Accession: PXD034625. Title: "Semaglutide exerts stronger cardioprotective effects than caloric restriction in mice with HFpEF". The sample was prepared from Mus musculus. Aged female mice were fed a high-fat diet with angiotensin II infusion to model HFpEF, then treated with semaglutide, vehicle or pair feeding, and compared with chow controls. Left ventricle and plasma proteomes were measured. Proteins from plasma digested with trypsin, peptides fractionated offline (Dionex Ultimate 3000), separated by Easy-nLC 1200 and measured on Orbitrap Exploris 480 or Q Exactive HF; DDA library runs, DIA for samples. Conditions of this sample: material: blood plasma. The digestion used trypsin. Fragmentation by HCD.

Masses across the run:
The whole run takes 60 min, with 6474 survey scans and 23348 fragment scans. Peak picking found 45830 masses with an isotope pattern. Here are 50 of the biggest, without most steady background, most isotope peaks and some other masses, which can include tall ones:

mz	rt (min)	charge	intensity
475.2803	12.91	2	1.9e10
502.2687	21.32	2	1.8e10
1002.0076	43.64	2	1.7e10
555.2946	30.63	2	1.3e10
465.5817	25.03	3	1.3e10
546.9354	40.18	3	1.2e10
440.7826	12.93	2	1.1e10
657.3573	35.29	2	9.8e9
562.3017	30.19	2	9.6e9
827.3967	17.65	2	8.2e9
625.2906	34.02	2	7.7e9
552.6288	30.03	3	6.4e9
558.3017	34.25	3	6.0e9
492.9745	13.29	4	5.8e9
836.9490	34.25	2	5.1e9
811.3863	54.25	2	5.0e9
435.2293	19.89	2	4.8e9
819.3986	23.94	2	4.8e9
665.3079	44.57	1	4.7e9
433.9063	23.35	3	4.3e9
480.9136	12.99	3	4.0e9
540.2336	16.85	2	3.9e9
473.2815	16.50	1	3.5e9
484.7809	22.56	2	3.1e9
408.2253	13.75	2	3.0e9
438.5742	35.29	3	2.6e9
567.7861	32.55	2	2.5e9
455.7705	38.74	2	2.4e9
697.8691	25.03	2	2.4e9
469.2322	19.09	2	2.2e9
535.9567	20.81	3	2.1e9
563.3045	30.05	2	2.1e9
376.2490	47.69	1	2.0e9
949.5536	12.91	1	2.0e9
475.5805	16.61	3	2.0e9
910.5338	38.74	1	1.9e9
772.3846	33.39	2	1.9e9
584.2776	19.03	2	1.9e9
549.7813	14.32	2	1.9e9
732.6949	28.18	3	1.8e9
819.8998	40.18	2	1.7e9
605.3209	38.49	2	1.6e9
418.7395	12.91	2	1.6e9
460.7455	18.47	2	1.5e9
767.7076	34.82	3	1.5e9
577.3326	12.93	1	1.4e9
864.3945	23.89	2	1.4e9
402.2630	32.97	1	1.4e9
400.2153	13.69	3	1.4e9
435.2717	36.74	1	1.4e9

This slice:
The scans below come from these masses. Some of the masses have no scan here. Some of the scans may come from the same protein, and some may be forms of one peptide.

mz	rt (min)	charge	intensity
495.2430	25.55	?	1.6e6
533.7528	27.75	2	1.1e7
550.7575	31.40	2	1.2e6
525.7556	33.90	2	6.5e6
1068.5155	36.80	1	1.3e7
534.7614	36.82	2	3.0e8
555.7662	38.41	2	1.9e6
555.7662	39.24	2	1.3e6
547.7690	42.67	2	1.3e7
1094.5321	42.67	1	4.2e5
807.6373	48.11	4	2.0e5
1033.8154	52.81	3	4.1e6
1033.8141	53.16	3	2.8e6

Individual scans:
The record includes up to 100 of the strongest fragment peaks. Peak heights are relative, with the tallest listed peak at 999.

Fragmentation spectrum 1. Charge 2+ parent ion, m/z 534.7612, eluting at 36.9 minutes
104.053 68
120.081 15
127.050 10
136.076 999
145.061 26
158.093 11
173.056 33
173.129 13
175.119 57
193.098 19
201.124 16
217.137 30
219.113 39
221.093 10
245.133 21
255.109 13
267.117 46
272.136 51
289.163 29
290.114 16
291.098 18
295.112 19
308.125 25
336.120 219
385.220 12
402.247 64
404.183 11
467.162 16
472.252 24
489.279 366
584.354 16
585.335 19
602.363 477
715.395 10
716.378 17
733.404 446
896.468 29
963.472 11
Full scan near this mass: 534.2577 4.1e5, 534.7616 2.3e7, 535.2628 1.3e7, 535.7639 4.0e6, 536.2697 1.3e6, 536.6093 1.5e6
Ranking:
#1 DGYMLSLNR - 99%
Source protein: Fetuin-B (Fetub, Q9QXC1)
Fragment annotation: 104.053 = imm M, 136.076 = imm Y, 145.061 = a2, 158.093 = y1-NH3, 173.056 = b2, 173.129 = internal LS-CO, 175.119 = y1, 193.098 = internal GY-CO, 201.124 = internal LS, 217.137 = internal ML-CO, 221.093 = internal GY, 245.133 = internal ML, 267.117 = internal YM-CO, 272.136 = y2-NH3, 289.163 = y2, 295.112 = internal YM, 308.125 = a3, 336.120 = b3, 385.220 = y3-NH3, 402.247 = y3, 467.162 = b4, 472.252 = y4-NH3, 489.279 = y4, 584.354 = y5-H2O, 585.335 = y5-NH3, 602.363 = y5, 715.395 = y6-H2O, 716.378 = y6-NH3, 733.404 = y6, 896.468 = y7

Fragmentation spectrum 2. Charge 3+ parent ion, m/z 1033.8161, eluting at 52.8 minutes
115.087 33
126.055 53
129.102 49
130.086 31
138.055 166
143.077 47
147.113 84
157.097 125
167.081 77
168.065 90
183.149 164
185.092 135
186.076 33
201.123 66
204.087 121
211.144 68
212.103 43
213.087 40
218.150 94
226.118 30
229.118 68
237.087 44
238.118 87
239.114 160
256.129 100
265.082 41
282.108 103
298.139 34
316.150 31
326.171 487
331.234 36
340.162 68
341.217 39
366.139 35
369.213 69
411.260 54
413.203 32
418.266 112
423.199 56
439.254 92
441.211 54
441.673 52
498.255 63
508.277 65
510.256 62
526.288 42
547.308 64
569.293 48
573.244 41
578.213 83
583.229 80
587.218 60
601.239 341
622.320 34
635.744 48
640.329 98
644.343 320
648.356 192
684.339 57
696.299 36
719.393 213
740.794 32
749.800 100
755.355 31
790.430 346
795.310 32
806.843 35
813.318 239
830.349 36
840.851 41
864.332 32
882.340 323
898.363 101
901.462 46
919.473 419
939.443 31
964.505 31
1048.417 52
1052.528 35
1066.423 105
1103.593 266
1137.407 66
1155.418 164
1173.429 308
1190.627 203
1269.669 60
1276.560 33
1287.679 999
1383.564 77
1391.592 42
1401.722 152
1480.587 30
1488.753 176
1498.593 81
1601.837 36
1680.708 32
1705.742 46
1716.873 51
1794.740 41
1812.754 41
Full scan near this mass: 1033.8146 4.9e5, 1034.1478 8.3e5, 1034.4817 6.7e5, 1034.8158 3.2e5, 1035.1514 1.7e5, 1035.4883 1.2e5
Ranking:
#1 THTTC(+57.02)PDC(+57.02)P(+15.99)SPIDLSNPSALEAATESLAK - 75%
Source protein: Fetuin-B (Fetub, Q9QXC1), if the peptide is right
Fragment annotation: 129.102 = y1-H2O, 130.086 = y1-NH3, 147.113 = y1, 157.097 = internal SP-CO, 167.081 = internal SP-H2O, 183.149 = internal PI-CO, 185.092 = internal SP, 201.123 = y2-NH3, 211.144 = internal PI, 212.103 = b4-H2O(2+), 213.087 = internal PD, 218.150 = y2, 229.118 = internal ID, 238.118 = internal PSA-H2O, 239.114 = b2, 256.129 = internal PSA, 298.139 = internal P(+15.99)SP, 316.150 = internal DLS, 326.171 = internal PID, 331.234 = y3, 340.162 = b3, 369.213 = internal PSAL, 413.203 = internal SPID, 418.266 = y4, 423.199 = b4-H2O, 439.254 = internal PIDL, 441.211 = b4, 498.255 = internal PSALE, 526.288 = internal PIDLS, 547.308 = y5, 569.293 = internal PSALEA, 573.244 = a5, 578.213 = b10-H2O(2+), 583.229 = b5-H2O, 587.218 = b10(2+), 601.239 = b5, 635.744 = b11(2+), 640.329 = internal PIDLSN, 644.343 = y13(2+), 648.356 = y6, 719.393 = y7, 740.794 = b13-H2O(2+), 749.800 = b13(2+), 790.430 = y8, 795.310 = b7-H2O, 813.318 = b7, 840.851 = b15-H2O(2+), 898.363 = b16-NH3(2+), 901.462 = y9-H2O, 919.473 = y9, 1103.593 = y11, 1155.418 = b10-H2O, 1173.429 = b10, 1190.627 = y12, 1269.669 = y13-H2O, 1287.679 = y13, 1383.564 = b12, 1401.722 = y14, 1480.587 = b13-H2O, 1488.753 = y15, 1498.593 = b13, 1601.837 = y16, 1680.708 = b15-H2O, 1716.873 = y17, 1794.740 = b16-H2O, 1812.754 = b16

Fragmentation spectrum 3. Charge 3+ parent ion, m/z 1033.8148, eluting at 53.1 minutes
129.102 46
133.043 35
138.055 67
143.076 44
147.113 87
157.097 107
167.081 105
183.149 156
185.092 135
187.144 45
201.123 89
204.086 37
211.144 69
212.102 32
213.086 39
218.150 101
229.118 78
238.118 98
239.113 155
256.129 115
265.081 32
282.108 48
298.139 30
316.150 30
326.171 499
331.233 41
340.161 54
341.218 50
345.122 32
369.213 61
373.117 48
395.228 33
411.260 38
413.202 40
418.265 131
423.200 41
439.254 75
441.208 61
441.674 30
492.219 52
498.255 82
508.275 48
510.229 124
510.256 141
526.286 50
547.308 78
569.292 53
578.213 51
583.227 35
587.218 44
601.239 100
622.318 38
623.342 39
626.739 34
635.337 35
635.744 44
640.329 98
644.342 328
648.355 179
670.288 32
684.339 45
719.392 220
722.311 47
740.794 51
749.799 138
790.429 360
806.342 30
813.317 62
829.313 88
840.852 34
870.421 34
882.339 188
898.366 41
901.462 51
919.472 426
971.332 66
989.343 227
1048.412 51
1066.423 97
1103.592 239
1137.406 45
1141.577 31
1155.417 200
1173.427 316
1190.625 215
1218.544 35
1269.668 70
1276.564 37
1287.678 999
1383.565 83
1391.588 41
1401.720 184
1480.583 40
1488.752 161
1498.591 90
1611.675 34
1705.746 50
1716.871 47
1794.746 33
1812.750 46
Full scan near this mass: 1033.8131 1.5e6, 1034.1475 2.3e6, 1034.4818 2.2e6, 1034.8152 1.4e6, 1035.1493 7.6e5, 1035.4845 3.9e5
Ranking:
#1 THTTC(+57.02)P(+15.99)DC(+57.02)PSPIDLSNPSALEAATESLAK - 75%
Source protein: Fetuin-B (Fetub, Q9QXC1), if the peptide is right
Fragment annotation: 129.102 = y1-H2O, 133.043 = imm C(cam), 147.113 = y1, 157.097 = internal PS-CO, 167.081 = internal PS-H2O, 183.149 = internal PI-CO, 185.092 = internal PS, 201.123 = y2-NH3, 211.144 = internal PI, 212.102 = b4-H2O(2+), 218.150 = y2, 229.118 = internal ID, 238.118 = internal PSA-H2O, 239.113 = b2, 256.129 = internal PSA, 298.139 = internal DLS-H2O, 316.150 = internal DLS, 326.171 = internal PID, 331.233 = y3, 340.161 = b3, 345.122 = internal C(+57.02)PS, 369.213 = internal PSAL, 373.117 = internal DC(+57.02)P, 395.228 = internal PSPI, 413.202 = internal SPID, 418.265 = y4, 423.200 = b4-H2O, 439.254 = internal PIDL, 441.208 = b4, 498.255 = internal PSALE, 510.256 = internal PSPID, 526.286 = internal PIDLS, 547.308 = y5, 569.292 = internal PSALEA, 578.213 = b10-H2O(2+), 583.227 = b5-H2O, 587.218 = b10(2+), 601.239 = b5, 623.342 = internal PSPIDL, 626.739 = b11-H2O(2+), 635.337 = y13-H2O(2+), 635.744 = b11(2+), 640.329 = internal PIDLSN, 644.342 = y13(2+), 648.355 = y6, 719.392 = y7, 740.794 = b13-H2O(2+), 749.799 = b13(2+), 790.429 = y8, 806.342 = b14(2+), 829.313 = b7, 840.852 = b15-H2O(2+), 898.366 = b16-NH3(2+), 901.462 = y9-H2O, 919.472 = y9, 971.332 = b8-H2O, 989.343 = b8, 1103.592 = y11, 1155.417 = b10-H2O, 1173.427 = b10, 1190.625 = y12, 1269.668 = y13-H2O, 1287.678 = y13, 1383.565 = b12, 1401.720 = y14, 1480.583 = b13-H2O, 1488.752 = y15, 1498.591 = b13, 1611.675 = b14, 1716.871 = y17, 1794.746 = b16-H2O, 1812.750 = b16

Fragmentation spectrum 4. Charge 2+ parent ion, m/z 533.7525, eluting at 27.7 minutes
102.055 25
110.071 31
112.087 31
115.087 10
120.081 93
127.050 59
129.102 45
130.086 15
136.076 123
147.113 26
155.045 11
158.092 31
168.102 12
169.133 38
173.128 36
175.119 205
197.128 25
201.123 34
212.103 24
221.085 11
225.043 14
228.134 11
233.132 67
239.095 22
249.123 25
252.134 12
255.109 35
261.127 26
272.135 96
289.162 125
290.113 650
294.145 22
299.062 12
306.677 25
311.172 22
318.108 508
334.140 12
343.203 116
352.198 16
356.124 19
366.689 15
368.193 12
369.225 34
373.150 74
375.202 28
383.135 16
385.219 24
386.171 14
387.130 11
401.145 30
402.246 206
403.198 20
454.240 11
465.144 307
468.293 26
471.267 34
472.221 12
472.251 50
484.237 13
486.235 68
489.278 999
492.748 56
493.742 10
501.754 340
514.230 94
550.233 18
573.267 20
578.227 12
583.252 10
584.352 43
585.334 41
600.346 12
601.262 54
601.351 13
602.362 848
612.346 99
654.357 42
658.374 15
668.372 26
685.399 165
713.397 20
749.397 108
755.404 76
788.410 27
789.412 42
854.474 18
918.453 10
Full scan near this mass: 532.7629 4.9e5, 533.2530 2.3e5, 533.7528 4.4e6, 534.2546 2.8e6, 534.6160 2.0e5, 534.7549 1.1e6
Against scan 1, this peptide measures about 2.02 Da lighter. Recurring here: scan 1's y1, y2, y3, y4 and y5. Moved by the same mass: that scan's b4 to 465.144.
Ranking:
#1 D(-18.01)GYM(+15.99)LSLNR - 85%
Source protein: Fetuin-B (Fetub, Q9QXC1)
Fragment annotation: 112.087 = imm R-NH3, 127.050 = a2, 136.076 = imm Y, 155.045 = b2, 158.092 = y1-NH3, 173.128 = internal LS-CO, 175.119 = y1, 201.123 = internal LS, 228.134 = internal LN, 233.132 = internal M(+15.99)L-CO, 261.127 = internal M(+15.99)L, 272.135 = y2-NH3, 289.162 = y2, 290.113 = a3, 318.108 = b3, 343.203 = y6-CH4SO(2+), 366.689 = y6-NH3(2+), 375.202 = y6(2+), 385.219 = y3-NH3, 401.145 = b4-CH4SO, 402.246 = y3, 465.144 = b4, 471.267 = y4-H2O, 472.251 = y4-NH3, 489.278 = y4, 501.754 = prec-CH4SO(2+), 514.230 = b5-CH4SO, 550.233 = a5, 578.227 = b5, 584.352 = y5-H2O, 585.334 = y5-NH3, 601.262 = b6-CH4SO, 602.362 = y5, 685.399 = y6-CH4SO, 749.397 = y6

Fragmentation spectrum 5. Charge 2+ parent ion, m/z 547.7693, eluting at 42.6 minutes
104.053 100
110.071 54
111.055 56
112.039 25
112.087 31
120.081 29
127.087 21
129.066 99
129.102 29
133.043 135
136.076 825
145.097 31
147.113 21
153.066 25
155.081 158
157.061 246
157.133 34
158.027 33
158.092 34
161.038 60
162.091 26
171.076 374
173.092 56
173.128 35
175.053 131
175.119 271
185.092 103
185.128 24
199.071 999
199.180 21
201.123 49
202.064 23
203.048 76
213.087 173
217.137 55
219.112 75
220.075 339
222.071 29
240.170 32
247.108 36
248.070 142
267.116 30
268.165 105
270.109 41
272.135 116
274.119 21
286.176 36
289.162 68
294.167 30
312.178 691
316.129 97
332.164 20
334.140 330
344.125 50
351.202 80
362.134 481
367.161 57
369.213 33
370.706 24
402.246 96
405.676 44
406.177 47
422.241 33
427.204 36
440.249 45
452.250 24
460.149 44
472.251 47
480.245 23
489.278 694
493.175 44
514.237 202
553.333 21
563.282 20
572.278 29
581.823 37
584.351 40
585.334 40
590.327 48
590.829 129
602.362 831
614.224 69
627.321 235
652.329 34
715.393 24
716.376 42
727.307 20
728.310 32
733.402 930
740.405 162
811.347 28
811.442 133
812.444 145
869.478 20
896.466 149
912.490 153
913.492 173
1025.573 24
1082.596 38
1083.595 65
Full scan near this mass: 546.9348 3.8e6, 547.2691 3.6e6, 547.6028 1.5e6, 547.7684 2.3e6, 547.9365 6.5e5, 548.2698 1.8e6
Compared with scan 1, the neutral mass is about 26.02 Da heavier. The peaks in common include that scan's y1, y2, y3, y4, y5, y6 and y7. Moved by the same mass: that scan's b2 to 199.071, b3 to 362.134, b4 to 493.175.
Ranking:
#1 (+26.02)-DGYMLSLNR - 85%
Source protein: Fetuin-B (Fetub, Q9QXC1)
Fragment annotation: 104.053 = imm M, 112.087 = imm R-NH3, 136.076 = imm Y, 158.092 = y1-NH3, 171.076 = a2, 173.128 = internal LS-CO, 175.119 = y1, 199.071 = b2, 201.123 = internal LS, 272.135 = y2-NH3, 289.162 = y2, 332.164 = internal MLS, 334.140 = a3, 344.125 = b3-H2O, 362.134 = b3, 402.246 = y3, 472.251 = y4-NH3, 489.278 = y4, 493.175 = b4, 584.351 = y5-H2O, 585.334 = y5-NH3, 602.362 = y5, 715.393 = y6-H2O, 716.376 = y6-NH3, 733.402 = y6, 896.466 = y7

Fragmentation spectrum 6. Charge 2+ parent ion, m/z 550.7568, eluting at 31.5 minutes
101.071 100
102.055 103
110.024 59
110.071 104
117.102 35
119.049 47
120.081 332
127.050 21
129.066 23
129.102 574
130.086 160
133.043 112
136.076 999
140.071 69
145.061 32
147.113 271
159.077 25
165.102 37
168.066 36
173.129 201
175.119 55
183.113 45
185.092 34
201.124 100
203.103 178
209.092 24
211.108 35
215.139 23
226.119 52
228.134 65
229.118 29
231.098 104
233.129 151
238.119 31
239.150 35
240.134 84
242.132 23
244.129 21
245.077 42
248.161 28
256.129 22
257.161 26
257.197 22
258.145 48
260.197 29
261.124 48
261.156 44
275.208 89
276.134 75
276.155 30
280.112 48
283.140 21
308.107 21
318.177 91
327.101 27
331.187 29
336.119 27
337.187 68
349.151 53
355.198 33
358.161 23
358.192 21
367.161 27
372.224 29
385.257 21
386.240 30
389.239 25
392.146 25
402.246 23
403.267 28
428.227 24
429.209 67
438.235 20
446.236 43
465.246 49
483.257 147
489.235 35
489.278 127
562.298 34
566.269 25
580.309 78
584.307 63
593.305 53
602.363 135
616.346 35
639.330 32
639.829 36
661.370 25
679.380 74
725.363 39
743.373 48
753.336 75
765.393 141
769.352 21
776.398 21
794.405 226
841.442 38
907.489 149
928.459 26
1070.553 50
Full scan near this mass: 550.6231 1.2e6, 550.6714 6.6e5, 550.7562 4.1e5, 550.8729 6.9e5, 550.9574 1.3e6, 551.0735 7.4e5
Relative to scan 1, the neutral mass is about 31.99 Da heavier. The peaks in common include that scan's b3, y1, y3, y4 and y5. Shifted by that mass: scan 1's y6 to 765.393, y7 to 928.459.
Ranking:
#1 DGYM(+31.99)LSLNR - 75%
Source protein: Fetuin-B (Fetub, Q9QXC1), if the peptide is right
Fragment annotation: 136.076 = imm Y, 145.061 = a2, 175.119 = y1, 336.119 = b3, 402.246 = y3, 489.278 = y4, 602.363 = y5, 765.393 = y6, 928.459 = y7

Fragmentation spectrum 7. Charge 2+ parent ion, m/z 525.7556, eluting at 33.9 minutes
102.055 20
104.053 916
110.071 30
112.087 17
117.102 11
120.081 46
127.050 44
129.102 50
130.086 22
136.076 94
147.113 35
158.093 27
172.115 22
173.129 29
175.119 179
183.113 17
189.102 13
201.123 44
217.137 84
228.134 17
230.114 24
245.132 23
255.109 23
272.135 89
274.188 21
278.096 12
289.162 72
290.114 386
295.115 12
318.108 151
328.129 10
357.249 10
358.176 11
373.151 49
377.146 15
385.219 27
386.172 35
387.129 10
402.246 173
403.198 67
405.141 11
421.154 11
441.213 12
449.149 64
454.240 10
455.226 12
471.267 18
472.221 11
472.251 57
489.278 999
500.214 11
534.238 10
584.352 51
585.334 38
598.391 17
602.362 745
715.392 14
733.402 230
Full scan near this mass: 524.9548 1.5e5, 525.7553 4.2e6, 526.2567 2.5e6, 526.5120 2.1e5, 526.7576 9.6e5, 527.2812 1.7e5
Against scan 4, the neutral mass is about 15.99 Da lighter. The peaks in common include scan 4's b3, y1, y2, y3, y4 and y5. Moved by the same mass: that scan's b4 to 449.149, y6 to 733.402.
Ranking:
#1 D(-18.01)GYMLSLNR - 85%
Source protein: Fetuin-B (Fetub, Q9QXC1)
Fragment annotation: 104.053 = imm M, 112.087 = imm R-NH3, 127.050 = a2, 136.076 = imm Y, 158.093 = y1-NH3, 173.129 = internal LS-CO, 175.119 = y1, 183.113 = internal LS-H2O, 201.123 = internal LS, 217.137 = internal ML-CO, 228.134 = internal LN, 245.132 = internal ML, 272.135 = y2-NH3, 289.162 = y2, 290.114 = a3, 318.108 = b3, 385.219 = y3-NH3, 402.246 = y3, 421.154 = a4, 449.149 = b4, 471.267 = y4-H2O, 472.251 = y4-NH3, 489.278 = y4, 584.352 = y5-H2O, 585.334 = y5-NH3, 602.362 = y5, 715.392 = y6-H2O, 733.402 = y6

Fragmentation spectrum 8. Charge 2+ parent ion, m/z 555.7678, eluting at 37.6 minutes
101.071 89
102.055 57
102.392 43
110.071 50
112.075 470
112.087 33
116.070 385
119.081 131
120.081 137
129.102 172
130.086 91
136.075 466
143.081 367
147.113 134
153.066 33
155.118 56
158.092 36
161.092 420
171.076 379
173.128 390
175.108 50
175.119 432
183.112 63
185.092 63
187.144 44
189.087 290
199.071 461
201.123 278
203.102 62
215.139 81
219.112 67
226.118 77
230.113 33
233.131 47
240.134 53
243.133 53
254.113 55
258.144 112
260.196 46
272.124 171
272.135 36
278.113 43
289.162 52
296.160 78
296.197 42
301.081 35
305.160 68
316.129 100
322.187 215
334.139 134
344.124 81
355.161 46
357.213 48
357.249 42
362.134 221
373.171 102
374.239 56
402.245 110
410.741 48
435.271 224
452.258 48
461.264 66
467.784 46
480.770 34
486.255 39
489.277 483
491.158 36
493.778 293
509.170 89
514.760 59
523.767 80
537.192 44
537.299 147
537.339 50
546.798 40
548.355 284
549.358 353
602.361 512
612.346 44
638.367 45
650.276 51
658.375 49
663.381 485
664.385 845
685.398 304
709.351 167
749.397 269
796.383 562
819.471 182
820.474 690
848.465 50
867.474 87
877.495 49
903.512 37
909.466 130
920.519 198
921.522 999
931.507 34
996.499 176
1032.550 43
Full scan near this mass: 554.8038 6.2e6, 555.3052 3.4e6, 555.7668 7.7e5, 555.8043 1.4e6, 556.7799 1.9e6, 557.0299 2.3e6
Against scan 5, the neutral mass is about 16.00 Da heavier. Recurring here: scan 5's b2, b3, y1, y2, y3, y4 and y5. Moved by the same mass: that scan's b4 to 509.170, y6 to 749.397.
Ranking:
#1 (+26.02)-DGYM(+15.99)LSLNR - 75%
Source protein: Fetuin-B (Fetub, Q9QXC1), if the peptide is right
Fragment annotation: 112.087 = imm R-NH3, 136.075 = imm Y, 158.092 = y1-NH3, 171.076 = a2, 175.119 = y1, 199.071 = b2, 272.135 = y2-NH3, 289.162 = y2, 334.139 = a3, 344.124 = b3-H2O, 362.134 = b3, 402.245 = y3, 489.277 = y4, 491.158 = b4-H2O, 509.170 = b4, 523.767 = prec-CH4SO(2+), 602.361 = y5, 685.398 = y6-CH4SO, 749.397 = y6, 848.465 = y7-CH4SO

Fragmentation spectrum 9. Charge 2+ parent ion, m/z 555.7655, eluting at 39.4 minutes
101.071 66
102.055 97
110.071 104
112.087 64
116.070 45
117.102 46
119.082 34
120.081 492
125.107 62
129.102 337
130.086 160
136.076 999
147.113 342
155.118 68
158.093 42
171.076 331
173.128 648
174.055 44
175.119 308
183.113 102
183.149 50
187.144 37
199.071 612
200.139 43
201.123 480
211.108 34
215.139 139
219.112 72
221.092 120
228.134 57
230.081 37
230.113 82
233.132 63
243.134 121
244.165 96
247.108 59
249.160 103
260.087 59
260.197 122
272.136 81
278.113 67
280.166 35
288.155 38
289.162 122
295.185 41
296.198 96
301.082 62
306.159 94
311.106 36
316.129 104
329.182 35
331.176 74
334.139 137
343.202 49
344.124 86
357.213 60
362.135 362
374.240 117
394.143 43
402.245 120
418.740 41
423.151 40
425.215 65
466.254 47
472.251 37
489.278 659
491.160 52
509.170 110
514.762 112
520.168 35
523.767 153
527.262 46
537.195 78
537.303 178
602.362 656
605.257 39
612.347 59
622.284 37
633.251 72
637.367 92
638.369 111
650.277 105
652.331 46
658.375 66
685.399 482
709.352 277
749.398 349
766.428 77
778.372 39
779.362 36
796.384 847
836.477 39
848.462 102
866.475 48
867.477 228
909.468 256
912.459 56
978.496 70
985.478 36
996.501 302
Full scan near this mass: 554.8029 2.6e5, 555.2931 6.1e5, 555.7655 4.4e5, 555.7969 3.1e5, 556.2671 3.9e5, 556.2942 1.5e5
Against scan 5, the neutral mass is about 15.99 Da heavier. The peaks in common include that scan's b2, b3, y1, y2, y3, y4 and y5. Shifted by that mass: that scan's b4 to 509.170, y6 to 749.398, y7 to 912.459.
Ranking:
#1 (+26.02)-DGYM(+15.99)LSLNR - 85%
Source protein: Fetuin-B (Fetub, Q9QXC1)
Fragment annotation: 112.087 = imm R-NH3, 136.076 = imm Y, 158.093 = y1-NH3, 171.076 = a2, 175.119 = y1, 199.071 = b2, 272.136 = y2-NH3, 289.162 = y2, 334.139 = a3, 344.124 = b3-H2O, 362.135 = b3, 402.245 = y3, 472.251 = y4-NH3, 489.278 = y4, 491.160 = b4-H2O, 509.170 = b4, 523.767 = prec-CH4SO(2+), 602.362 = y5, 685.399 = y6-CH4SO, 749.398 = y6, 848.462 = y7-CH4SO, 912.459 = y7

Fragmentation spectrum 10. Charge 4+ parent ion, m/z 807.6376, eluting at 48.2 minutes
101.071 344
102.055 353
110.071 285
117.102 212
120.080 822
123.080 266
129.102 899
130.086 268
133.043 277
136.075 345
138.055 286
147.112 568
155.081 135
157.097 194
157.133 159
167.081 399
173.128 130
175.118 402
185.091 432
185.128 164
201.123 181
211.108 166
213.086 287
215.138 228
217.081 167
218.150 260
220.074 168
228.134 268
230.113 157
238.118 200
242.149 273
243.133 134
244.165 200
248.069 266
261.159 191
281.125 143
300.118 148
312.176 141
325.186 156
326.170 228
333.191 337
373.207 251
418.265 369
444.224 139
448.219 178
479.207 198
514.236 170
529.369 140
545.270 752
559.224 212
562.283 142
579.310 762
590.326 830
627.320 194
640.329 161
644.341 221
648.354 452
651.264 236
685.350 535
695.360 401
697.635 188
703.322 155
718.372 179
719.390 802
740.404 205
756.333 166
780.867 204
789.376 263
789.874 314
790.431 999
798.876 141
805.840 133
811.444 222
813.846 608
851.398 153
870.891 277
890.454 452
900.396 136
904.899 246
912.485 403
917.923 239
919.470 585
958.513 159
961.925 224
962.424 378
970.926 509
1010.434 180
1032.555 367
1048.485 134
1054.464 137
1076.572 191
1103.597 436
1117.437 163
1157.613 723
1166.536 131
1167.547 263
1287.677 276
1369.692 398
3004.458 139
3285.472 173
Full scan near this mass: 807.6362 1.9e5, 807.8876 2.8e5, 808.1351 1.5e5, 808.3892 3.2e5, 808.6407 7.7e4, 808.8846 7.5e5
Ranking:
#1 KTHTTC(+57.02)P(+15.99)DC(+57.02)PSPIDLSNPSALEAATESLAK - 35%
#2 KTH(+15.99)TTC(+57.02)PDC(+57.02)PSPIDLSNPSALEAATESLAK - 35%
The fragments leave the site open.
Source protein: Fetuin-B (Fetub, Q9QXC1), if the peptide is right
Fragment annotation, taking the likeliest candidate: 102.055 = imm E, 110.071 = imm H, 129.102 = y1-H2O, 130.086 = y1-NH3, 133.043 = imm C(cam), 147.112 = y1, 201.123 = y2-NH3, 218.150 = y2, 326.170 = internal PID, 418.265 = y4, 479.207 = b8(2+), 559.224 = b9(2+), 640.329 = internal PIDLSN, 644.341 = y13(2+), 648.354 = y6, 651.264 = b11(2+), 719.390 = y7, 756.333 = b13(2+), 790.431 = y8, 813.846 = b14(2+), 904.899 = b16-H2O(2+), 919.470 = y9, 961.925 = b17-H2O(2+), 962.424 = b17-H2O(2+) iso1, 970.926 = b17(2+), 1032.555 = y10, 1054.464 = b19-NH3(2+), 1103.597 = y11, 1117.437 = b9, 1287.677 = y13

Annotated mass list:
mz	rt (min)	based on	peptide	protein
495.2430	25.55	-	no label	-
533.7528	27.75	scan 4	D(-18.01)GYM(+15.99)LSLNR	Fetub
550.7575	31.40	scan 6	DGYM(+31.99)LSLNR (uncertain)	Fetub, if the peptide is right
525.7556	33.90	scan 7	D(-18.01)GYMLSLNR	Fetub
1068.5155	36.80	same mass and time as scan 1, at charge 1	DGYMLSLNR	Fetub
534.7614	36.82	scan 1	DGYMLSLNR	Fetub
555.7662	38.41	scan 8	(+26.02)-DGYM(+15.99)LSLNR (uncertain)	Fetub, if the peptide is right
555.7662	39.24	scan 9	(+26.02)-DGYM(+15.99)LSLNR	Fetub
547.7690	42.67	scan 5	(+26.02)-DGYMLSLNR	Fetub
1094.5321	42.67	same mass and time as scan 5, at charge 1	(+26.02)-DGYMLSLNR	Fetub
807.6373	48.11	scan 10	KTHTTC(+57.02)P(+15.99)DC(+57.02)PSPIDLSNPSALEAATESLAK (only a guess)	Fetub, if the peptide is right
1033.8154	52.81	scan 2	THTTC(+57.02)PDC(+57.02)P(+15.99)SPIDLSNPSALEAATESLAK (uncertain)	Fetub, if the peptide is right
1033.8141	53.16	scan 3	THTTC(+57.02)P(+15.99)DC(+57.02)PSPIDLSNPSALEAATESLAK (uncertain)	Fetub, if the peptide is right